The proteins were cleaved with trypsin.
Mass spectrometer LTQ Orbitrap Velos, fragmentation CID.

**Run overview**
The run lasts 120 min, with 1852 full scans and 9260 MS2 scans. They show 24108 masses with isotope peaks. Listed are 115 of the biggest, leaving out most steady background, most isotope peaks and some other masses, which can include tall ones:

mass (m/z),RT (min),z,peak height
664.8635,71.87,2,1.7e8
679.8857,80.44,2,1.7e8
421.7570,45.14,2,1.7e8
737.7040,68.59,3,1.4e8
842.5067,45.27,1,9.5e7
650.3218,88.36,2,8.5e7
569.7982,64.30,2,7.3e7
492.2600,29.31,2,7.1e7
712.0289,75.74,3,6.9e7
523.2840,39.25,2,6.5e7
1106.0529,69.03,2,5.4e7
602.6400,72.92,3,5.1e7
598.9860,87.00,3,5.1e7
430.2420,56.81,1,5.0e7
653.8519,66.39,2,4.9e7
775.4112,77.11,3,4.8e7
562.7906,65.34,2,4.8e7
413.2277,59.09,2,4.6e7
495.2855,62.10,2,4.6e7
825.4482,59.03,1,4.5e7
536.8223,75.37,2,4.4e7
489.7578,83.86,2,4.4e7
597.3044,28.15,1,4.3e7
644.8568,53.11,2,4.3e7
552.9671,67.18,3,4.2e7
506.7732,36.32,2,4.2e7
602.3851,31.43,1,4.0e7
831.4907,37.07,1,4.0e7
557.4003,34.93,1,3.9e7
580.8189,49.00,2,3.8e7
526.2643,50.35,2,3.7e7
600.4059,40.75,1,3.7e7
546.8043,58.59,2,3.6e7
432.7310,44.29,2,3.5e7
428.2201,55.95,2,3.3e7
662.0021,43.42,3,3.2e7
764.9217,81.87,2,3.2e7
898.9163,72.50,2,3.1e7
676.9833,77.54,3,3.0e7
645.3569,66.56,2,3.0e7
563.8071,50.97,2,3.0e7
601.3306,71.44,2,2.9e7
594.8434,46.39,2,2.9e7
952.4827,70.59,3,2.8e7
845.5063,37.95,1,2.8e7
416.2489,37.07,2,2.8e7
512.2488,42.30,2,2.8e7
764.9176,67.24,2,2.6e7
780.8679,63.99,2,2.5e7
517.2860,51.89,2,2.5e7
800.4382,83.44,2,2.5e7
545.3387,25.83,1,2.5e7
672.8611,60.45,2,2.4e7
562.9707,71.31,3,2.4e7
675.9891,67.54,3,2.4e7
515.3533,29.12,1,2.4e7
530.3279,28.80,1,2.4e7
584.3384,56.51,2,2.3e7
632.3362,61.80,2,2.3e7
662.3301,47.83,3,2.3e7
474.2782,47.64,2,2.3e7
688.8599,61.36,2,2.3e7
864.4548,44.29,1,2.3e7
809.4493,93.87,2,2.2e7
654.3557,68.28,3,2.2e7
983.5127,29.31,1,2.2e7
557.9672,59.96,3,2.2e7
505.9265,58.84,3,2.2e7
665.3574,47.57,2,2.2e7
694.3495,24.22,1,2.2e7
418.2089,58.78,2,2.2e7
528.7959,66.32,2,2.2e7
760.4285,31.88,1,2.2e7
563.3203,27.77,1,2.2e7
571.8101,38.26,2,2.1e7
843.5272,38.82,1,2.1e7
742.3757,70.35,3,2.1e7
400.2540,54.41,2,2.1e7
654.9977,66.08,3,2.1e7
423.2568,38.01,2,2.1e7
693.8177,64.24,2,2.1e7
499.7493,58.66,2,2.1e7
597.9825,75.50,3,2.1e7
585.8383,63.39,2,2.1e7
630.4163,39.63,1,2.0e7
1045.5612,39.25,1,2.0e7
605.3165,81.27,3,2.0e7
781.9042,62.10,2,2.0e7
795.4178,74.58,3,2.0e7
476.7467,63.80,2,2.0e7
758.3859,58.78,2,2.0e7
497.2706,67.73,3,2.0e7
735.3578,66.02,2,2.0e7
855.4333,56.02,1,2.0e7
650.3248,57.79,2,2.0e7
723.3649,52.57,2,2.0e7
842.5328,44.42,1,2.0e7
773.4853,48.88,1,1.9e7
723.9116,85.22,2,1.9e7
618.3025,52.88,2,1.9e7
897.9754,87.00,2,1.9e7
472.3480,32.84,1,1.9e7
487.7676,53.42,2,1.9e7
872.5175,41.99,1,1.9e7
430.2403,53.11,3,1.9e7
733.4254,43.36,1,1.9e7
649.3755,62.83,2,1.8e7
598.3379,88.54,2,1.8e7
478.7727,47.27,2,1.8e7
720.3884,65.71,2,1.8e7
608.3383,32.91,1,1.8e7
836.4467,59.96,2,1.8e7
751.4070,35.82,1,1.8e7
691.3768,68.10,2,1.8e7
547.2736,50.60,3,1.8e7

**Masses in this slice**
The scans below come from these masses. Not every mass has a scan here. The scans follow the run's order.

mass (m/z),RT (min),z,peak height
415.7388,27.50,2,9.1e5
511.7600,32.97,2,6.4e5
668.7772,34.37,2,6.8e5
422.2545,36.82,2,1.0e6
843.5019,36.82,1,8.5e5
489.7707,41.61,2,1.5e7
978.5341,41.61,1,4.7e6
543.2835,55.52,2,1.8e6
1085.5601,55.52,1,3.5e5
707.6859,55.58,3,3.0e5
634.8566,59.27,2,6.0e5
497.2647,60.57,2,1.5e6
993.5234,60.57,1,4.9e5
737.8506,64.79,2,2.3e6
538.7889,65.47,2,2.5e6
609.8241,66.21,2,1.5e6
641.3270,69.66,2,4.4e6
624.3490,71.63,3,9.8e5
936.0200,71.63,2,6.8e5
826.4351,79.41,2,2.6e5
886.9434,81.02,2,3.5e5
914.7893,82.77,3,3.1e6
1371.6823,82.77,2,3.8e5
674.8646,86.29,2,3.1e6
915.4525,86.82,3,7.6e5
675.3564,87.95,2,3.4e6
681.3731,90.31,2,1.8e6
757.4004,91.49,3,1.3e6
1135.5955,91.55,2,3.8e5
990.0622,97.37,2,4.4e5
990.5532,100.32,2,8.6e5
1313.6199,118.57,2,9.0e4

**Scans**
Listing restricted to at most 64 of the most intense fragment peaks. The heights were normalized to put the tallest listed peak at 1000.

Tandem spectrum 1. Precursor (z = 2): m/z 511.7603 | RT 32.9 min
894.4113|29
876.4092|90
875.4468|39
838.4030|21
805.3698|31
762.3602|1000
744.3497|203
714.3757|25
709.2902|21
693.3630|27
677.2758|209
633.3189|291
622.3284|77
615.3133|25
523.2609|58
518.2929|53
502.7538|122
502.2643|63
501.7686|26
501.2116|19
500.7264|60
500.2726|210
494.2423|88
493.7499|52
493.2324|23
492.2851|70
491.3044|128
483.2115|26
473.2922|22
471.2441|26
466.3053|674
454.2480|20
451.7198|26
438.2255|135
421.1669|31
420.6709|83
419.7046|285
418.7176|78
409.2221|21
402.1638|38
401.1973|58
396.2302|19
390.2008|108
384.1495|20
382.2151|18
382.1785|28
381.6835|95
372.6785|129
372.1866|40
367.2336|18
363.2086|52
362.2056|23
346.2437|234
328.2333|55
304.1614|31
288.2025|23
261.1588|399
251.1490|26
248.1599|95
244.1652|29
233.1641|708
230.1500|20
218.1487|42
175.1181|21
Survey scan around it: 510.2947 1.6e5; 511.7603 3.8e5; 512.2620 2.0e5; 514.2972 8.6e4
Peptide: FLEDGN(deam)KAK
P(correct): 99%
Not ruled out: none
Labelled peaks:
m/z 218.1487: y2
m/z 233.1641: a2
m/z 261.1588: b2
m/z 328.2333: y3-H2O
m/z 346.2437: y3
m/z 362.2056: a3
m/z 372.1866: b3-H2O
m/z 372.6785: y7-H2O^2+
m/z 381.6835: y7^2+
m/z 390.2008: b3
m/z 438.2255: y8^2+
m/z 502.7538: precursor-H2O^2+
m/z 518.2929: y5
m/z 615.3133: y6-H2O
m/z 633.3189: y6
m/z 677.2758: b6
m/z 744.3497: y7-H2O
m/z 762.3602: y7
m/z 805.3698: b7
m/z 875.4468: y8
m/z 876.4092: b8

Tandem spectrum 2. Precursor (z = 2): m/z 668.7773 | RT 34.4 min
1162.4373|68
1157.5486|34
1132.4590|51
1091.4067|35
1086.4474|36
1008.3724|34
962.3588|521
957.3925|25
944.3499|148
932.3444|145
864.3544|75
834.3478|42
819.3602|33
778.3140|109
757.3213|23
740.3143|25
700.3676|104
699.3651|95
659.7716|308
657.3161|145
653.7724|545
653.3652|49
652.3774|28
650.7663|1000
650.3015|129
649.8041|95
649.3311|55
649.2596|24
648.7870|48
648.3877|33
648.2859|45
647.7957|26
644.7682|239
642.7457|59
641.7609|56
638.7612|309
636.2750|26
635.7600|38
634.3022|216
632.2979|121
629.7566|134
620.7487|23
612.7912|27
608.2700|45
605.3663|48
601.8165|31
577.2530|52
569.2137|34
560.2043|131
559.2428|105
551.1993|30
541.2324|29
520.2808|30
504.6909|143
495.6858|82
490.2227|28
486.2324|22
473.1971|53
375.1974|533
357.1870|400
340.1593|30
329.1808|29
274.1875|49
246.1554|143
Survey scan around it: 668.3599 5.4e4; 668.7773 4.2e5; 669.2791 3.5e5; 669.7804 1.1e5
Peptide: unassigned

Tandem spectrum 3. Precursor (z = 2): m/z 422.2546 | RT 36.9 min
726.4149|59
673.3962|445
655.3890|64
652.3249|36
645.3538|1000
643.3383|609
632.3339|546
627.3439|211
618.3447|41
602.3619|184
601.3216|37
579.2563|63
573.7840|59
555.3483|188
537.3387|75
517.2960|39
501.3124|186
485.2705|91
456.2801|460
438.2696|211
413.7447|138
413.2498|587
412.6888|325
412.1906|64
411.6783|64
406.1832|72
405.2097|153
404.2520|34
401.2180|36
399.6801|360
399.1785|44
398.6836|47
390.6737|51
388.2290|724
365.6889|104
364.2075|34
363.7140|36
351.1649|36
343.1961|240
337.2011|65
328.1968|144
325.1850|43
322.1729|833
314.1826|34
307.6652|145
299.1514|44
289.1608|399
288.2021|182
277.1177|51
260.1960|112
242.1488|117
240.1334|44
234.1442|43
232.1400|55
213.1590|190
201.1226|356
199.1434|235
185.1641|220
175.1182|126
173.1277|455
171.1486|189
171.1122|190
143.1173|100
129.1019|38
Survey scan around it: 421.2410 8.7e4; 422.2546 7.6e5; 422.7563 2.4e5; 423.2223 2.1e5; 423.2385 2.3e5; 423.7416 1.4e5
Peptide: VAATIVGGR
P(correct): 99%
Not ruled out: none
Labelled peaks:
m/z 143.1173: a2
m/z 171.1122: b2
m/z 175.1182: y1
m/z 185.1641: internal IV-CO
m/z 213.1590: internal IV
m/z 232.1400: y2
m/z 242.1488: b3
m/z 289.1608: y3
m/z 325.1850: b4-H2O
m/z 328.1968: y7-H2O^2+
m/z 337.2011: y7^2+
m/z 343.1961: b4
m/z 363.7140: y8-H2O^2+
m/z 364.2075: y8-NH3^2+
m/z 388.2290: y4
m/z 413.2498: precursor-H2O^2+
m/z 413.7447: precursor-NH3^2+
m/z 438.2696: b5-H2O
m/z 456.2801: b5
m/z 501.3124: y5
m/z 537.3387: b6-H2O
m/z 555.3483: b6
m/z 602.3619: y6
m/z 655.3890: y7-H2O
m/z 673.3962: y7

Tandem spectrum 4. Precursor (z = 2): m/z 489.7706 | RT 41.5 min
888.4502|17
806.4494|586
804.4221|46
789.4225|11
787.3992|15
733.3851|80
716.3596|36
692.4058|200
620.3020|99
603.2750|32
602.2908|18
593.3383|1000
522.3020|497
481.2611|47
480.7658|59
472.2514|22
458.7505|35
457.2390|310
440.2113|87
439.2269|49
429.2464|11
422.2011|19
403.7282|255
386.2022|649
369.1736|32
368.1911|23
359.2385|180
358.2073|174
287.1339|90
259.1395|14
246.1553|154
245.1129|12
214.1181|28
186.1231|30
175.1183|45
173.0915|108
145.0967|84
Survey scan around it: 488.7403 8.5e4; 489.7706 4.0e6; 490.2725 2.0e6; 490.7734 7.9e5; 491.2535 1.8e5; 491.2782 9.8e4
Peptide: TANVAYIAR
P(correct): 99%
Not ruled out: none
Labelled peaks:
m/z 145.0967: a2
m/z 173.0915: b2
m/z 175.1183: y1
m/z 186.1231: internal NV-CO
m/z 214.1181: internal NV
m/z 246.1553: y2
m/z 259.1395: a3
m/z 287.1339: b3
m/z 358.2073: a4
m/z 359.2385: y3
m/z 368.1911: b4-H2O
m/z 369.1736: b4-NH3
m/z 386.2022: b4
m/z 403.7282: y7^2+
m/z 429.2464: a5
m/z 439.2269: b5-H2O
m/z 440.2113: b5-NH3
m/z 457.2390: b5
m/z 480.7658: precursor-H2O^2+
m/z 481.2611: precursor-NH3^2+
m/z 522.3020: y4
m/z 593.3383: y5
m/z 602.2908: b6-H2O
m/z 603.2750: b6-NH3
m/z 620.3020: b6
m/z 692.4058: y6
m/z 716.3596: b7-NH3
m/z 733.3851: b7
m/z 787.3992: b8-NH3
m/z 789.4225: y7-NH3
m/z 804.4221: b8
m/z 806.4494: y7

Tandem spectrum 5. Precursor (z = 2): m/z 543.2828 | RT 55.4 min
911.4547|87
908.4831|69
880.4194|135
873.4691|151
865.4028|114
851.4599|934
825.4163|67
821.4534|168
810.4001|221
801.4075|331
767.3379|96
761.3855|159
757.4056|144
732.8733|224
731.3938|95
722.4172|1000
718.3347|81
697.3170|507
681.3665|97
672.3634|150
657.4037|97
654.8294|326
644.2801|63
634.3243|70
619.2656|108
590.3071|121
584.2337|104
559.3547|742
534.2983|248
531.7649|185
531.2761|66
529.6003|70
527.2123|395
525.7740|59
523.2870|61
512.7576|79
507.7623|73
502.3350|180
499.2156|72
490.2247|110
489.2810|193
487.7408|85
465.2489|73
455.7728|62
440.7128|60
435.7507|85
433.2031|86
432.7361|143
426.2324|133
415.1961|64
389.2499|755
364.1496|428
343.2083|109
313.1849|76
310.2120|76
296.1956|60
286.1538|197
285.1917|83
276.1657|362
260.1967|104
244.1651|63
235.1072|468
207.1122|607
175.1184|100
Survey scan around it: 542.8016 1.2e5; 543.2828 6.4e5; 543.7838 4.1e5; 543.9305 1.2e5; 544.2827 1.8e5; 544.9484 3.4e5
Peptide: AYEYGIITR
P(correct): 99%
Not ruled out: none
Labelled peaks:
m/z 175.1184: y1
m/z 207.1122: a2
m/z 235.1072: b2
m/z 276.1657: y2
m/z 364.1496: b3
m/z 389.2499: y3
m/z 426.2324: y7^2+
m/z 499.2156: a4
m/z 502.3350: y4
m/z 507.7623: y8^2+
m/z 527.2123: b4
m/z 559.3547: y5
m/z 584.2337: b5
m/z 697.3170: b6
m/z 722.4172: y6
m/z 810.4001: b7
m/z 851.4599: y7
m/z 911.4547: b8

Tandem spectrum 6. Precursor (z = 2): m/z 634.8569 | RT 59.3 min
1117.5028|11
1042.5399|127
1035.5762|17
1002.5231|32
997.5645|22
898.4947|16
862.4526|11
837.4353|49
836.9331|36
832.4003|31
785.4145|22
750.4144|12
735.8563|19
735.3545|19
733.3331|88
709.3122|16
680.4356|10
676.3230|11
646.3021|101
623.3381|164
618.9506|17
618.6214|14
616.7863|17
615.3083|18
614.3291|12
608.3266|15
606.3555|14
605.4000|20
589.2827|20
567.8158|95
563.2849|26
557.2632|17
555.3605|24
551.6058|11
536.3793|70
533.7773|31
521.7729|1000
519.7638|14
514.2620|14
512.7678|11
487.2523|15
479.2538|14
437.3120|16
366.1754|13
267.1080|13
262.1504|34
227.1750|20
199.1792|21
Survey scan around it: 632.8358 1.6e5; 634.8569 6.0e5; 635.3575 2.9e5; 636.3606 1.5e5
Peptide: ILPLVSGPEESK
P(correct): 99%
Not ruled out: none
Labelled peaks:
m/z 199.1792: a2
m/z 227.1750: b2
m/z 437.3120: b4
m/z 512.7678: y10-H2O^2+
m/z 521.7729: y10^2+
m/z 536.3793: b5
m/z 589.2827: y5
m/z 605.4000: b6-H2O
m/z 646.3021: y6
m/z 680.4356: b7
m/z 733.3331: y7
m/z 832.4003: y8
m/z 1035.5762: b10
m/z 1042.5399: y10

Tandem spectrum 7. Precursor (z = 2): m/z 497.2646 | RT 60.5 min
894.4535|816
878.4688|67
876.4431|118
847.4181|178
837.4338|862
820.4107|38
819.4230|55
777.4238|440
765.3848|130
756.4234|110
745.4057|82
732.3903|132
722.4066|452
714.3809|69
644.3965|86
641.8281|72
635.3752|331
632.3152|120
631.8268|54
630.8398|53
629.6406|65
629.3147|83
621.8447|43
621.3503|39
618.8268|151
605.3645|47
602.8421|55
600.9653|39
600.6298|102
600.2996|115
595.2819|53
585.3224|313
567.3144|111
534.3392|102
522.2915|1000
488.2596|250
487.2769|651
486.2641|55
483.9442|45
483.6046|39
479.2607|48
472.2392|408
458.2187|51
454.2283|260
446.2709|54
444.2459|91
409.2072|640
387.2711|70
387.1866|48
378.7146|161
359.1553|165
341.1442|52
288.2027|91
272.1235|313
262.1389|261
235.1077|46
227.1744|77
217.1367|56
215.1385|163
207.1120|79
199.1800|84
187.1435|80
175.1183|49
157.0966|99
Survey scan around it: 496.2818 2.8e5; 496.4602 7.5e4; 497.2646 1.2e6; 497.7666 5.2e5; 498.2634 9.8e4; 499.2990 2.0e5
Peptide: VGDSILFDK
P(correct): 99%
Not ruled out: none
Labelled peaks:
m/z 157.0966: b2
m/z 199.1800: internal IL-CO
m/z 227.1744: internal IL
m/z 262.1389: y2
m/z 272.1235: b3
m/z 341.1442: b4-H2O
m/z 359.1553: b4
m/z 409.2072: y3
m/z 444.2459: a5
m/z 454.2283: b5-H2O
m/z 472.2392: b5
m/z 488.2596: precursor-H2O^2+
m/z 522.2915: y4
m/z 567.3144: b6-H2O
m/z 585.3224: b6
m/z 635.3752: y5
m/z 714.3809: b7-H2O
m/z 722.4066: y6
m/z 732.3903: b7
m/z 819.4230: y7-H2O
m/z 820.4107: y7-NH3
m/z 837.4338: y7
m/z 847.4181: b8
m/z 876.4431: y8-H2O
m/z 894.4535: y8

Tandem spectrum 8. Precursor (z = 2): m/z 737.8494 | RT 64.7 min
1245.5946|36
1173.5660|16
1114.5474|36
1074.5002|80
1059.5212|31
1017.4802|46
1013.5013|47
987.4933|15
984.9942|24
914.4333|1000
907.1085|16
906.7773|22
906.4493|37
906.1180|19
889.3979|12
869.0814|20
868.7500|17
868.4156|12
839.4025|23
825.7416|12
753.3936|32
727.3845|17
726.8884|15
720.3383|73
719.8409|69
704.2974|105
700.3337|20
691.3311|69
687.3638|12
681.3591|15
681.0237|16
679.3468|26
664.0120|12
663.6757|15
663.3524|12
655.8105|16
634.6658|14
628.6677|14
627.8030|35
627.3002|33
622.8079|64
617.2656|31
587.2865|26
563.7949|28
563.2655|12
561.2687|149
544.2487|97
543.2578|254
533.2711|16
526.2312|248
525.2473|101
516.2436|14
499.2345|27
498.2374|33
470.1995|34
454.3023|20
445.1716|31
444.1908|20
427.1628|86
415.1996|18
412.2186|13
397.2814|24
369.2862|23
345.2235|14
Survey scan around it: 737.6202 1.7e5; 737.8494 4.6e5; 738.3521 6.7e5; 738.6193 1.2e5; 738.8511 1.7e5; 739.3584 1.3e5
Peptide: QTMTVPISFHEGAG
P(correct): 99%
Not ruled out: none
Labelled peaks:
m/z 444.1908: b4-H2O
m/z 445.1716: b4-NH3
m/z 470.1995: y5
m/z 533.2711: a5
m/z 543.2578: b5-H2O
m/z 561.2687: b5
m/z 563.2655: b10-NH3^2+
m/z 617.2656: y6
m/z 627.3002: b11-H2O^2+
m/z 627.8030: b11-H2O^2+ 13C
m/z 655.8105: b12-H2O^2+
m/z 691.3311: b13-H2O^2+
m/z 700.3337: b13^2+
m/z 704.2974: y7
m/z 753.3936: b7-H2O
m/z 914.4333: y9
m/z 987.4933: b9-H2O
m/z 1013.5013: y10
m/z 1114.5474: y11
m/z 1245.5946: y12

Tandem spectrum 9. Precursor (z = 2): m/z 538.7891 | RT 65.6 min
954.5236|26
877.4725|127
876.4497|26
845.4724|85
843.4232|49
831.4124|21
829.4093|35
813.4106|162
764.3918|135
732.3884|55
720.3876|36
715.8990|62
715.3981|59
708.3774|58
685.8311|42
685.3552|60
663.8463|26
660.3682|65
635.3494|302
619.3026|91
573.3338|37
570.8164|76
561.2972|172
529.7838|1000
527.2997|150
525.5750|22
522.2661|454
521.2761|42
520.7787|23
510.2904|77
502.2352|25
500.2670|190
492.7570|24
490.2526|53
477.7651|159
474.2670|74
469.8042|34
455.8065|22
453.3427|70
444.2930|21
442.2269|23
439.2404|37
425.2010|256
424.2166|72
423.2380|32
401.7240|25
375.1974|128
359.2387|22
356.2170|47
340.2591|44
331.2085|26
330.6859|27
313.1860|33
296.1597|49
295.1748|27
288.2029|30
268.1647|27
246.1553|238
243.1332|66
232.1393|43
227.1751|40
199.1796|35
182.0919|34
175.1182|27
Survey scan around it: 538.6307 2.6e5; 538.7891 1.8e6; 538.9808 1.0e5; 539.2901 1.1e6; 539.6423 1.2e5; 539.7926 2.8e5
Peptide: QALEIFEAR
P(correct): 99%
Not ruled out: none
Labelled peaks:
m/z 175.1182: y1
m/z 182.0919: b2-H2O
m/z 243.1332: internal LE
m/z 246.1553: y2
m/z 295.1748: b3-H2O
m/z 296.1597: b3-NH3
m/z 313.1860: b3
m/z 356.2170: internal LEI
m/z 375.1974: y3
m/z 424.2166: b4-H2O
m/z 425.2010: b4-NH3
m/z 439.2404: y7^2+
m/z 442.2269: b4
m/z 522.2661: y4
m/z 529.7838: precursor-H2O^2+
m/z 635.3494: y5
m/z 685.3552: b6-NH3
m/z 764.3918: y6
m/z 813.4106: b7-H2O
m/z 877.4725: y7

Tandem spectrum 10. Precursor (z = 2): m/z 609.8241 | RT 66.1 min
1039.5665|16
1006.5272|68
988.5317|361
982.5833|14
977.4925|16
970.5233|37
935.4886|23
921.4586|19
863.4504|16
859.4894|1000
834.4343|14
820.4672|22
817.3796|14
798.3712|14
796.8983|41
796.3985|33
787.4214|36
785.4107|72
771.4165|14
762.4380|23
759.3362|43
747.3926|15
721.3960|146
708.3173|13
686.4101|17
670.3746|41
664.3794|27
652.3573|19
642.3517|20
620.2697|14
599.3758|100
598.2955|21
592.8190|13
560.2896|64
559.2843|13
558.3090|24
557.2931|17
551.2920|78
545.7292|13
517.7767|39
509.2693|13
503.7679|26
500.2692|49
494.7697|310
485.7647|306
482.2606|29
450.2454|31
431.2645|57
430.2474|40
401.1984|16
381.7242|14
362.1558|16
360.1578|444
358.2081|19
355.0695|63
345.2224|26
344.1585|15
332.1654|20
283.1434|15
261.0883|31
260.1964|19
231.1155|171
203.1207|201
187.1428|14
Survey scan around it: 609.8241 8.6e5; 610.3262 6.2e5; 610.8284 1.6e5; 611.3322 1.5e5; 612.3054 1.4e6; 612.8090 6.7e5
Peptide: VMEPYPQ(deam)ILK
P(correct): 95%
Not ruled out: none
Labelled peaks:
m/z 203.1207: a2
m/z 231.1155: b2
m/z 260.1964: y2
m/z 261.0883: internal ME
m/z 332.1654: a3
m/z 360.1578: b3
m/z 381.7242: y6^2+
m/z 430.2474: y7^2+
m/z 485.7647: y8-H2O^2+
m/z 494.7697: y8^2+
m/z 560.2896: y9^2+
m/z 599.3758: y5
m/z 620.2697: b5
m/z 762.4380: y6
m/z 859.4894: y7
m/z 970.5233: y8-H2O
m/z 988.5317: y8

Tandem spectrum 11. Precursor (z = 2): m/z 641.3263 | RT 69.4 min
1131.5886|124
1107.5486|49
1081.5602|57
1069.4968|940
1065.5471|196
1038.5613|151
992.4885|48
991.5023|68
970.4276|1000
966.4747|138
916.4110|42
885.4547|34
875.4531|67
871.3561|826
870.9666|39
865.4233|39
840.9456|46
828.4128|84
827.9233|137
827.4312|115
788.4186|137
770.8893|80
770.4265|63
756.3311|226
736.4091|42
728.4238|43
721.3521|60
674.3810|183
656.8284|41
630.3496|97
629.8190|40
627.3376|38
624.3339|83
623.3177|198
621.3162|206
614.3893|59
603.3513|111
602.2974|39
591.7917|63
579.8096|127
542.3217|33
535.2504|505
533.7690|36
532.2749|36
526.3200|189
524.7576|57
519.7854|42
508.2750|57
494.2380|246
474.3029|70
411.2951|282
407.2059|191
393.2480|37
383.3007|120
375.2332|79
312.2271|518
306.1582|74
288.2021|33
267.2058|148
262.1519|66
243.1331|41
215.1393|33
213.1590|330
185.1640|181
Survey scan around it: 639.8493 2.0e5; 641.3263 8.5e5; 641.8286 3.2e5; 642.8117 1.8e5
Peptide: VLVVDDFSTMR
P(correct): 99%
Not ruled out: none
Labelled peaks:
m/z 185.1640: a2
m/z 213.1590: b2
m/z 306.1582: y2
m/z 312.2271: b3
m/z 383.3007: a4
m/z 407.2059: y3
m/z 411.2951: b4
m/z 494.2380: y4
m/z 526.3200: b5
m/z 535.2504: y9^2+
m/z 591.7917: y10^2+
m/z 756.3311: y6
m/z 788.4186: b7
m/z 871.3561: y7
m/z 875.4531: b8
m/z 970.4276: y8
m/z 1069.4968: y9

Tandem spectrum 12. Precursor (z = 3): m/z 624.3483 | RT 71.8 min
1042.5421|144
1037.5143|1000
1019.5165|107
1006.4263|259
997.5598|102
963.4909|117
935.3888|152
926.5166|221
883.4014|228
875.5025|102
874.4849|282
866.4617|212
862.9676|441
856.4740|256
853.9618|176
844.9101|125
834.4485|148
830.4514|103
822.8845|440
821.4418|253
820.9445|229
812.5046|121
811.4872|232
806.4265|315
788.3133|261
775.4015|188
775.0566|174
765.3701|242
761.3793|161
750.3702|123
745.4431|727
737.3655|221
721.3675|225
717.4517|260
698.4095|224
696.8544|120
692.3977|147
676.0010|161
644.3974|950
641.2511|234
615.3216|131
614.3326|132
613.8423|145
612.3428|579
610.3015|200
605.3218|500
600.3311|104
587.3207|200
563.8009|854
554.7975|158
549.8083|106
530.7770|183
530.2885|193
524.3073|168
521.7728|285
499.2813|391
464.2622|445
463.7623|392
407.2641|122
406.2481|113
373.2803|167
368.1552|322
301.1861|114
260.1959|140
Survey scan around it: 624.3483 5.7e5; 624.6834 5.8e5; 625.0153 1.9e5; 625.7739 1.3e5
Peptide: VIKEDILDAETGDVILK
P(correct): 99%
Not ruled out: none
Labelled peaks:
m/z 260.1959: y2
m/z 373.2803: y3
m/z 406.2481: b7^2+
m/z 463.7623: b8^2+
m/z 464.2622: y9-H2O^2+
m/z 499.2813: b9^2+
m/z 521.7728: y10-H2O^2+
m/z 530.7770: y10^2+
m/z 554.7975: b10-H2O^2+
m/z 563.8009: b10^2+
m/z 587.3207: y11^2+
m/z 605.3218: b11-H2O^2+
m/z 614.3326: b11^2+
m/z 644.3974: y6
m/z 698.4095: b6
m/z 745.4431: y7
m/z 806.4265: b15^2+
m/z 811.4872: b7
m/z 820.9445: y15-H2O^2+
m/z 821.4418: y15-H2O^2+ 13C
m/z 853.9618: b16-H2O^2+
m/z 856.4740: y8-H2O
m/z 862.9676: b16^2+
m/z 874.4849: y8
m/z 926.5166: b8
m/z 997.5598: b9
m/z 1042.5421: y10-H2O

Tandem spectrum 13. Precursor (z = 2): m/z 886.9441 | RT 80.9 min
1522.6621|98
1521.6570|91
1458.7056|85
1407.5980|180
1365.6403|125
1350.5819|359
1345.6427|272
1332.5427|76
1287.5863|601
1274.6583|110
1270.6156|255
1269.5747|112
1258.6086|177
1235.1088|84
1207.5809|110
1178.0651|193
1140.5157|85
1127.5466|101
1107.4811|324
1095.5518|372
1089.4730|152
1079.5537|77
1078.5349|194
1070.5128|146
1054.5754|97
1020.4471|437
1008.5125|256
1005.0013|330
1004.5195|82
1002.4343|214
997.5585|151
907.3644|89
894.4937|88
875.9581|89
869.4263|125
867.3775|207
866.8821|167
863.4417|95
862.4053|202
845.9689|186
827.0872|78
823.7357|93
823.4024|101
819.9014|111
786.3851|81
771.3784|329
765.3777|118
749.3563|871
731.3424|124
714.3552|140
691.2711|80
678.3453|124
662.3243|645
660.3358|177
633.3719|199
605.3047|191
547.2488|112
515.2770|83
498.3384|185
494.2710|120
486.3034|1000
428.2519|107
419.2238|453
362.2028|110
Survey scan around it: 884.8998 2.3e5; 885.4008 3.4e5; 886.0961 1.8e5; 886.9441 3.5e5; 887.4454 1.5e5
Peptide: SGAVLSYSDPYFPTLR
P(correct): 90%
Not ruled out: none
Labelled peaks:
m/z 428.2519: b5
m/z 486.3034: y4
m/z 515.2770: b6
m/z 633.3719: y5
m/z 660.3358: b7-H2O
m/z 678.3453: b7
m/z 765.3777: b8
m/z 1008.5125: y8
m/z 1095.5518: y9
m/z 1140.5157: b11
m/z 1258.6086: y10
m/z 1269.5747: b12-H2O
m/z 1287.5863: b12
m/z 1345.6427: y11

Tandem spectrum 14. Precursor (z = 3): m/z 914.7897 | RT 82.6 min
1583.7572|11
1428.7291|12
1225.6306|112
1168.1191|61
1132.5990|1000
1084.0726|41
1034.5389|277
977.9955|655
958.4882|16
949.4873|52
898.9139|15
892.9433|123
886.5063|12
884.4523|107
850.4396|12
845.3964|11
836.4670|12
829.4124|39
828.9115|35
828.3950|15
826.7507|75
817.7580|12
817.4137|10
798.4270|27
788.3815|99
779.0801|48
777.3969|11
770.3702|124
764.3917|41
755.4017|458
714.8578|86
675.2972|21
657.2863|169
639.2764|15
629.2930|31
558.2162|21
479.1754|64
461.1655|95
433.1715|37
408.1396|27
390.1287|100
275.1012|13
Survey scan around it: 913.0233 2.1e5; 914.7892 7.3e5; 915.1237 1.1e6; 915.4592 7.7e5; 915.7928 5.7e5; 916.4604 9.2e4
Peptide: EYDAPVIGIQEVPEEEVSHYGIIR
P(correct): 90%
Not ruled out: none
Labelled peaks:
m/z 275.1012: b2-H2O
m/z 390.1287: b3-H2O
m/z 408.1396: b3
m/z 461.1655: b4-H2O
m/z 479.1754: b4
m/z 558.2162: b5-H2O
m/z 657.2863: b6-H2O
m/z 675.2972: b6
m/z 714.8578: y12^2+
m/z 764.3917: y13^2+
m/z 770.3702: b7-H2O
m/z 779.0801: y21^3+
m/z 788.3815: b7
m/z 817.4137: a8
m/z 828.9115: y14^2+
m/z 829.4124: y14^2+ 13C
m/z 845.3964: b8
m/z 892.9433: y15^2+
m/z 949.4873: y16^2+
m/z 958.4882: b9
m/z 977.9955: y17^2+
m/z 1034.5389: y18^2+
m/z 1084.0726: y19^2+
m/z 1132.5990: y20^2+
m/z 1168.1191: y21^2+
m/z 1225.6306: y22^2+

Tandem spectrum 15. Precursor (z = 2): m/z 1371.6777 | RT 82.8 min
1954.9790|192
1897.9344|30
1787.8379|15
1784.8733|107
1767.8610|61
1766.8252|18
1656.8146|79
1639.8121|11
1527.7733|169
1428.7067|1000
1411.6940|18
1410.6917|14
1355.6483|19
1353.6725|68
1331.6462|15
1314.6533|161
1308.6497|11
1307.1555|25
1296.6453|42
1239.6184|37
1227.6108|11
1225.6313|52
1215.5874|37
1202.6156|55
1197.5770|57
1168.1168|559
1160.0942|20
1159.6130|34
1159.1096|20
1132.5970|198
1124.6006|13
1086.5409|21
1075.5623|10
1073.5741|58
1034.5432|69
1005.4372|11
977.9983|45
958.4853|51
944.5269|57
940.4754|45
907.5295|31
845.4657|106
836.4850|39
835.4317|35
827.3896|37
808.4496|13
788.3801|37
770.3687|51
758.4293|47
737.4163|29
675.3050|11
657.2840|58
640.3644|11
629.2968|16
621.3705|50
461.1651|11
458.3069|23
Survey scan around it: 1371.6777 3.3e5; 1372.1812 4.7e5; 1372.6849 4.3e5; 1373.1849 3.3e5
Same neutral mass as scan 14, at another charge and at about the same time. The peaks in common include that scan's b7, b9, y17^2+, y18^2+, y20^2+, y21^2+ and y22^2+.
Peptide: EYDAPVIGIQEVPEEEVSHYGIIR
P(correct): 99%
Not ruled out: none
Labelled peaks:
m/z 458.3069: y4
m/z 461.1651: b4-H2O
m/z 621.3705: y5
m/z 657.2840: b6-H2O
m/z 758.4293: y6
m/z 770.3687: b7-H2O
m/z 788.3801: b7
m/z 827.3896: b8-H2O
m/z 845.4657: y7
m/z 940.4754: b9-H2O
m/z 944.5269: y8
m/z 958.4853: b9
m/z 977.9983: y17^2+
m/z 1034.5432: y18^2+
m/z 1073.5741: y9
m/z 1075.5623: y19-NH3^2+
m/z 1086.5409: b10
m/z 1132.5970: y20^2+
m/z 1159.1096: y21-H2O^2+
m/z 1159.6130: y21-NH3^2+
m/z 1168.1168: y21^2+
m/z 1197.5770: b11-H2O
m/z 1202.6156: y10
m/z 1215.5874: b11
m/z 1225.6313: y22^2+
m/z 1296.6453: b12-H2O
m/z 1307.1555: y23^2+
m/z 1314.6533: b12
m/z 1331.6462: y11
m/z 1410.6917: y12-H2O
m/z 1411.6940: b13
m/z 1428.7067: y12
m/z 1527.7733: y13
m/z 1656.8146: y14
m/z 1767.8610: y15-NH3
m/z 1784.8733: y15
m/z 1954.9790: y17

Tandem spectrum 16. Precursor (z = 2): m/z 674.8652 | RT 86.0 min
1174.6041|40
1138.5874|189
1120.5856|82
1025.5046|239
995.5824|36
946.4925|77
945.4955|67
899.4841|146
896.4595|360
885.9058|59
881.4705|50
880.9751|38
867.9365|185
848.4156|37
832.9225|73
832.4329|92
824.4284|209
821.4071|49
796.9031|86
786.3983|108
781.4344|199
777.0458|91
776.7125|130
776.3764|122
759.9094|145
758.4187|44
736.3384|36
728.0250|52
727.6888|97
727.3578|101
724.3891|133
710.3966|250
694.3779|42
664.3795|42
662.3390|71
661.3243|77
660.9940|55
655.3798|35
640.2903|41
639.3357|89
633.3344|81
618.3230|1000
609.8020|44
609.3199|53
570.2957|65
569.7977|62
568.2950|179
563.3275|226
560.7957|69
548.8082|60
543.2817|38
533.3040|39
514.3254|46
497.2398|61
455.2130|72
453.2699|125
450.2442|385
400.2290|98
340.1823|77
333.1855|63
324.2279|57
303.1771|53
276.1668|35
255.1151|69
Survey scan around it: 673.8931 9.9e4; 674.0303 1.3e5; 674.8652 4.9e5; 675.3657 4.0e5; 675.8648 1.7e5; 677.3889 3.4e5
Peptide: LPLEDAFIFQR
P(correct): 99%
Not ruled out: none
Labelled peaks:
m/z 303.1771: y2
m/z 324.2279: b3
m/z 450.2442: y3
m/z 453.2699: b4
m/z 455.2130: internal PLED
m/z 560.7957: y9-H2O^2+
m/z 563.3275: y4
m/z 568.2950: b5
m/z 569.7977: y9^2+
m/z 570.2957: y9^2+ 13C
m/z 609.3199: y10-H2O^2+
m/z 618.3230: y10^2+
m/z 639.3357: b6
m/z 710.3966: y5
m/z 781.4344: y6
m/z 786.3983: b7
m/z 881.4705: b8-H2O
m/z 896.4595: y7
m/z 899.4841: b8
m/z 1025.5046: y8
m/z 1120.5856: y9-H2O
m/z 1138.5874: y9
m/z 1174.6041: b10

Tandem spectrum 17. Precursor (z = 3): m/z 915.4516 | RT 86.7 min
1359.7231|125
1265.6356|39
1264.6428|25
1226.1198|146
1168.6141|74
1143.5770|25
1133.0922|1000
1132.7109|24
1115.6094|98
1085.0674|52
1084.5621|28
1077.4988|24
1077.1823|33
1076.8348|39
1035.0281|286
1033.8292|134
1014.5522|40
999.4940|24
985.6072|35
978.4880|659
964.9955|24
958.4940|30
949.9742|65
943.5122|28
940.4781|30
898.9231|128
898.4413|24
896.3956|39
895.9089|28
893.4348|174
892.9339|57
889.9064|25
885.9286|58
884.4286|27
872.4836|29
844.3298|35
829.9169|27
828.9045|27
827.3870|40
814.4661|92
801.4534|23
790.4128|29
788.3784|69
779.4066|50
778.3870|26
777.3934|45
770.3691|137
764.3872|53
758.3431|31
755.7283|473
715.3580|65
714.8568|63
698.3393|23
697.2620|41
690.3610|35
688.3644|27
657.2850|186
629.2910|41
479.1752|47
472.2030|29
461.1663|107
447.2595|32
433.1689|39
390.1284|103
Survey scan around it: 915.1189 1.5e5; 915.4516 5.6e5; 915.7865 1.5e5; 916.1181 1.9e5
Peptide: EYDAPVIGIQ(deam)EVPEEEVSHYGIIR with an M+1 precursor
P(correct): 90%
Not ruled out: none
Labelled peaks:
m/z 390.1284: b3-H2O
m/z 447.2595: internal YGII
m/z 461.1663: b4-H2O
m/z 479.1752: b4
m/z 657.2850: b6-H2O
m/z 714.8568: y12^2+
m/z 715.3580: y12^2+ 13C
m/z 764.3872: y13^2+
m/z 770.3691: b7-H2O
m/z 779.4066: y21^3+
m/z 788.3784: b7
m/z 827.3870: b8-H2O
m/z 828.9045: y14^2+
m/z 884.4286: y15-H2O^2+
m/z 893.4348: y15^2+
m/z 940.4781: b9-H2O
m/z 949.9742: y16^2+
m/z 958.4940: b9
m/z 978.4880: y17^2+
m/z 1035.0281: y18^2+
m/z 1084.5621: y19^2+
m/z 1085.0674: y19^2+ 13C
m/z 1133.0922: y20^2+
m/z 1168.6141: y21^2+
m/z 1226.1198: y22^2+

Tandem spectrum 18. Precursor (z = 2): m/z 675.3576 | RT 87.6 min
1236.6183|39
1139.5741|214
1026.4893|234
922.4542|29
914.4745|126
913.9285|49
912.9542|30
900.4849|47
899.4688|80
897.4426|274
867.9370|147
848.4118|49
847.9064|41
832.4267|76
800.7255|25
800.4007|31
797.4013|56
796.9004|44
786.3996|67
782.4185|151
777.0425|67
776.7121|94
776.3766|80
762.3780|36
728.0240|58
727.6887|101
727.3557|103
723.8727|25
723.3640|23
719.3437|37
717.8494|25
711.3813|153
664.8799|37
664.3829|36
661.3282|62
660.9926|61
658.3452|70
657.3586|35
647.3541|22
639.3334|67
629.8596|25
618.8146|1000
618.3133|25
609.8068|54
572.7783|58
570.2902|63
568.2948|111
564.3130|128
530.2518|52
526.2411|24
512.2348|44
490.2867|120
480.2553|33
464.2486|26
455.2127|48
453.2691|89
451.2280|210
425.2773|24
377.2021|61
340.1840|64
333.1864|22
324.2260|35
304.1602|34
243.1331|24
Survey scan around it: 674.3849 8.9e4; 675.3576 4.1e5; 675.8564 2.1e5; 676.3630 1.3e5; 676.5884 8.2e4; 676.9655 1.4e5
Against scan 16, this peptide measures about 0.98 Da heavier. The peaks in common include scan 16's b3, b4, b5, b6 and b7. Moved by the same mass: scan 16's y2 to 304.1602, y3 to 451.2280, y4 to 564.3130, y5 to 711.3813, y6 to 782.4185.
Peptide: LPLEDAFIFQ(deam)R
P(correct): 99%
Not ruled out: none
Labelled peaks:
m/z 243.1331: internal LE
m/z 304.1602: y2
m/z 324.2260: b3
m/z 340.1840: internal PLE
m/z 425.2773: a4
m/z 451.2280: y3
m/z 453.2691: b4
m/z 455.2127: internal PLED
m/z 564.3130: y4
m/z 568.2948: b5
m/z 570.2902: y9^2+
m/z 609.8068: y10-H2O^2+
m/z 618.8146: y10^2+
m/z 639.3334: b6
m/z 711.3813: y5
m/z 782.4185: y6
m/z 786.3996: b7
m/z 897.4426: y7
m/z 1026.4893: y8
m/z 1139.5741: y9
m/z 1236.6183: y10

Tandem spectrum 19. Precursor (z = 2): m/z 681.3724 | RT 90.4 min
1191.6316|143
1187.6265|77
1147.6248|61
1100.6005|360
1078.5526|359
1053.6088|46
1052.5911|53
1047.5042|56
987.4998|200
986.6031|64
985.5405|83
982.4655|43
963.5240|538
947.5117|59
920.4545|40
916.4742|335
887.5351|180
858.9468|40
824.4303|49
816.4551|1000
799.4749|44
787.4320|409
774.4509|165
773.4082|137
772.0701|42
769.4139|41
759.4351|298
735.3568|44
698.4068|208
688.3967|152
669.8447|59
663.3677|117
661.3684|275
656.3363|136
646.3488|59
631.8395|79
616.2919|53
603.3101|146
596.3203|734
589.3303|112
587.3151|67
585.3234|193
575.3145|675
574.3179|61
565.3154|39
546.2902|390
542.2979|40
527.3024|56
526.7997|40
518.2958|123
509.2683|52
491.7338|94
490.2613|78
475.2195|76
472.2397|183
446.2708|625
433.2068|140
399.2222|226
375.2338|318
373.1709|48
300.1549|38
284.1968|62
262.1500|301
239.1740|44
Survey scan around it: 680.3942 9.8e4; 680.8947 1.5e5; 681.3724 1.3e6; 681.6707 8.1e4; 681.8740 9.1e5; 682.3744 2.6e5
Peptide: VALDFGALEALSR
P(correct): 99%
Not ruled out: none
Labelled peaks:
m/z 262.1500: y2
m/z 284.1968: b3
m/z 300.1549: internal ALD
m/z 375.2338: y3
m/z 399.2222: b4
m/z 433.2068: internal LDFG
m/z 446.2708: y4
m/z 518.2958: a5
m/z 546.2902: b5
m/z 575.3145: y5
m/z 587.3151: y11-H2O^2+
m/z 596.3203: y11^2+
m/z 603.3101: b6
m/z 631.8395: y12^2+
m/z 656.3363: b7-H2O
m/z 688.3967: y6
m/z 759.4351: y7
m/z 787.4320: b8
m/z 816.4551: y8
m/z 916.4742: b9
m/z 963.5240: y9
m/z 1078.5526: y10
m/z 1100.6005: b11
m/z 1187.6265: b12
m/z 1191.6316: y11

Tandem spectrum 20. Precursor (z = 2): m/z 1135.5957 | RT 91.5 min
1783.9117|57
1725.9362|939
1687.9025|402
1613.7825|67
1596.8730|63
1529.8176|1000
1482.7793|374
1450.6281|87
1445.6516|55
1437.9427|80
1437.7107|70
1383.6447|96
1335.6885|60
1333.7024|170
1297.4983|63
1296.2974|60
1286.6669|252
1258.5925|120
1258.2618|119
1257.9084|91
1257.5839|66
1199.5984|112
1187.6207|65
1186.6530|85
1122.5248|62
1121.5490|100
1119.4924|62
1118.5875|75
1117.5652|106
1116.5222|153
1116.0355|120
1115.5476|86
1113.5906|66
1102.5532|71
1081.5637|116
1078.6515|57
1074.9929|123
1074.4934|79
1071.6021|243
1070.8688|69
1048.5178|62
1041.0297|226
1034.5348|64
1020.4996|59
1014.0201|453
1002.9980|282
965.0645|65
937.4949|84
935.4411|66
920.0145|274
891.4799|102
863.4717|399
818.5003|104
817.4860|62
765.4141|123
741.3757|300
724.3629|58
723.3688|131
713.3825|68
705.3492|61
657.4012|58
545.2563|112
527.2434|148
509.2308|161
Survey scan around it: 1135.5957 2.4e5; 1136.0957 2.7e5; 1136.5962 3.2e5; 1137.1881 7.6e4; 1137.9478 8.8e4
Peptide: GGSTELPVPVFDTLAEAVKDPK
P(correct): 90%
Not ruled out: none
Labelled peaks:
m/z 527.2434: b6-H2O
m/z 545.2563: b6
m/z 713.3825: a8
m/z 723.3688: b8-H2O
m/z 741.3757: b8
m/z 765.4141: y14^2+
m/z 863.4717: y16^2+
m/z 920.0145: y17^2+
m/z 937.4949: b10
m/z 1014.0201: b20^2+
m/z 1071.6021: y10
m/z 1199.5984: b12
m/z 1333.7024: y12
m/z 1529.8176: y14
m/z 1725.9362: y16
m/z 1783.9117: b18

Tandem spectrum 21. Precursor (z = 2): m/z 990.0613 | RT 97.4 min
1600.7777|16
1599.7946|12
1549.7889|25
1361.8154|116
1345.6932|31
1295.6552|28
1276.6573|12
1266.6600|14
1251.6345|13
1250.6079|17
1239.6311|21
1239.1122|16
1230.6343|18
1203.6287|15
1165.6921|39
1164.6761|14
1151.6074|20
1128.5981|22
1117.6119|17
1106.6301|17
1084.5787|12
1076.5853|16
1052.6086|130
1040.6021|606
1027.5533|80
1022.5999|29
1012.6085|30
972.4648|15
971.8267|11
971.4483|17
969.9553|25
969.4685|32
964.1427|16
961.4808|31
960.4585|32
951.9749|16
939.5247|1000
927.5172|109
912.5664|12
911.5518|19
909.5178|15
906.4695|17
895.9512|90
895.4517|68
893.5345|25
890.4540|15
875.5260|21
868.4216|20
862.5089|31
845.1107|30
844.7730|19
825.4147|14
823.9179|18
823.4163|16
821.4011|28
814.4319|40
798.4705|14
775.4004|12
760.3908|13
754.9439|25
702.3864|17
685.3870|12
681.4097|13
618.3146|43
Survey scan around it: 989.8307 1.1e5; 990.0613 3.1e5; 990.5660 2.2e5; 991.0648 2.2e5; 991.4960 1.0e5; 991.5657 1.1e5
Peptide: ILEN(deam)FPVLLPPQESLIR
P(correct): 85%
Not ruled out: none
Labelled peaks:
m/z 618.3146: b5
m/z 681.4097: y12^2+
m/z 754.9439: y13^2+
m/z 814.4319: b7
m/z 927.5172: b8
m/z 939.5247: y8
m/z 1012.6085: a9
m/z 1022.5999: b9-H2O
m/z 1040.6021: b9
m/z 1052.6086: y9
m/z 1165.6921: y10
m/z 1361.8154: y12

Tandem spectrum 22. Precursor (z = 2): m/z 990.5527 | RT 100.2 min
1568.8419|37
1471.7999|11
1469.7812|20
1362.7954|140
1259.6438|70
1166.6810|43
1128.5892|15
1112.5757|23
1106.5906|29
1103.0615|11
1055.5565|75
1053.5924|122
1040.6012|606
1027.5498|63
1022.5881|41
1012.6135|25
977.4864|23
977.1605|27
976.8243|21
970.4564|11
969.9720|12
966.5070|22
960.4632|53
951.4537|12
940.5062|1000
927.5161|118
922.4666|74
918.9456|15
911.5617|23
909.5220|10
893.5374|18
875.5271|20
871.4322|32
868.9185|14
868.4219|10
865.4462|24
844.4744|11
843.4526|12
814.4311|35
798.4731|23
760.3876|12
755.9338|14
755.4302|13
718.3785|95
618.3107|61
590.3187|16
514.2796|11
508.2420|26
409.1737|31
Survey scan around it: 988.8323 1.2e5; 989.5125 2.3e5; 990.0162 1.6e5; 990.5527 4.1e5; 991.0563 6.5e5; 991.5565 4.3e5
Against scan 21, the neutral mass is about 0.98 Da heavier. Recurring here: that scan's b5, b7, b8 and b9. Shifted by that mass, divided by the ion's charge: that scan's y8 to 940.5062, y9 to 1053.5924, y10 to 1166.6810, y12 to 1362.7954, y13^2+ to 755.4302.
Peptide: ILEN(deam)FPVLLPPQ(deam)ESLIR
P(correct): 85%
Not ruled out: none
Labelled peaks:
m/z 590.3187: a5
m/z 618.3107: b5
m/z 755.4302: y13^2+
m/z 755.9338: y13^2+ 13C
m/z 814.4311: b7
m/z 843.4526: y7
m/z 927.5161: b8
m/z 940.5062: y8
m/z 1022.5881: b9-H2O
m/z 1040.6012: b9
m/z 1053.5924: y9
m/z 1166.6810: y10
m/z 1362.7954: y12

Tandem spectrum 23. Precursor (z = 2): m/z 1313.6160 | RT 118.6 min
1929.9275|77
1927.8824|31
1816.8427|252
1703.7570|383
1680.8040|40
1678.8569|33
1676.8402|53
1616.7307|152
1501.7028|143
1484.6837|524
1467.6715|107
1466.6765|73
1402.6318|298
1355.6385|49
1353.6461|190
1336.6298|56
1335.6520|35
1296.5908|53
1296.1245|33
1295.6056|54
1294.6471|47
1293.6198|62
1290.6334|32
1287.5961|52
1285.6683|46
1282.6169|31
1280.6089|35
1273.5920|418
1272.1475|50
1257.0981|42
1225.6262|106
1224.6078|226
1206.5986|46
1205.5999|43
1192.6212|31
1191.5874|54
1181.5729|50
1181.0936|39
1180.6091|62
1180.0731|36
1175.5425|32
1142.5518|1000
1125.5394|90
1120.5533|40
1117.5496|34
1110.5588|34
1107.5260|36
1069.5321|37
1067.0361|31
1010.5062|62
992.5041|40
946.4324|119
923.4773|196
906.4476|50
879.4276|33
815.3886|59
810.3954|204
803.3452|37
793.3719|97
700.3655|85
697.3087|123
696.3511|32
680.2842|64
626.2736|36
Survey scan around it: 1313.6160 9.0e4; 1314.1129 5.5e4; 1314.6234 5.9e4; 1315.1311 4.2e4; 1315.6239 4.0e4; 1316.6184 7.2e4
Peptide: NPDDLAAIISDVEMPVMDGYSFVK
P(correct): 95%
Not ruled out: none
Labelled peaks:
m/z 626.2736: b6
m/z 680.2842: b7-NH3
m/z 697.3087: b7
m/z 700.3655: y6
m/z 793.3719: b8-NH3
m/z 810.3954: b8
m/z 815.3886: y7
m/z 906.4476: b9-NH3
m/z 923.4773: b9
m/z 946.4324: y8
m/z 992.5041: b10-H2O
m/z 1010.5062: b10
m/z 1107.5260: b11-H2O
m/z 1125.5394: b11
m/z 1142.5518: y10
m/z 1206.5986: b12-H2O
m/z 1224.6078: b12
m/z 1273.5920: y11
m/z 1335.6520: b13-H2O
m/z 1336.6298: b13-NH3
m/z 1353.6461: b13
m/z 1402.6318: y12
m/z 1466.6765: b14-H2O
m/z 1467.6715: b14-NH3
m/z 1484.6837: b14
m/z 1501.7028: y13
m/z 1616.7307: y14
m/z 1680.8040: b16
m/z 1703.7570: y15
m/z 1816.8427: y16
m/z 1929.9275: y17

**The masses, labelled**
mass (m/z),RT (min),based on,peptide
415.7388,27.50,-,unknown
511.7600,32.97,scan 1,FLEDGN(deam)KAK
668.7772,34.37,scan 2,unknown
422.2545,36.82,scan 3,VAATIVGGR
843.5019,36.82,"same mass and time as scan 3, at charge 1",VAATIVGGR
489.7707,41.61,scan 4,TANVAYIAR
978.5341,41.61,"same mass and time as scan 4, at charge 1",TANVAYIAR
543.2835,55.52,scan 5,AYEYGIITR
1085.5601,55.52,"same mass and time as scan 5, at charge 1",AYEYGIITR
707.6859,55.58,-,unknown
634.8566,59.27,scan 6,ILPLVSGPEESK
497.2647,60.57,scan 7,VGDSILFDK
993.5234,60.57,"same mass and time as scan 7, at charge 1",VGDSILFDK
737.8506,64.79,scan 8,QTMTVPISFHEGAG
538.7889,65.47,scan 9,QALEIFEAR
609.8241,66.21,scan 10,VMEPYPQ(deam)ILK
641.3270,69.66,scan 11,VLVVDDFSTMR
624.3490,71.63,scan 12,VIKEDILDAETGDVILK
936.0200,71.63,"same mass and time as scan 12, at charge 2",VIKEDILDAETGDVILK
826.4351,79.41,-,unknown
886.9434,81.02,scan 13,SGAVLSYSDPYFPTLR
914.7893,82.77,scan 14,EYDAPVIGIQEVPEEEVSHYGIIR
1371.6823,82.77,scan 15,EYDAPVIGIQEVPEEEVSHYGIIR
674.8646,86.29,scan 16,LPLEDAFIFQR
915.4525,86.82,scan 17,EYDAPVIGIQ(deam)EVPEEEVSHYGIIR with an M+1 precursor
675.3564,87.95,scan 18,LPLEDAFIFQ(deam)R
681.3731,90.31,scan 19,VALDFGALEALSR
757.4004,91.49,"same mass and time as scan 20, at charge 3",GGSTELPVPVFDTLAEAVKDPK
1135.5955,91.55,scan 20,GGSTELPVPVFDTLAEAVKDPK
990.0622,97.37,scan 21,ILEN(deam)FPVLLPPQESLIR
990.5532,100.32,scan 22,ILEN(deam)FPVLLPPQ(deam)ESLIR
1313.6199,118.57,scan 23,NPDDLAAIISDVEMPVMDGYSFVK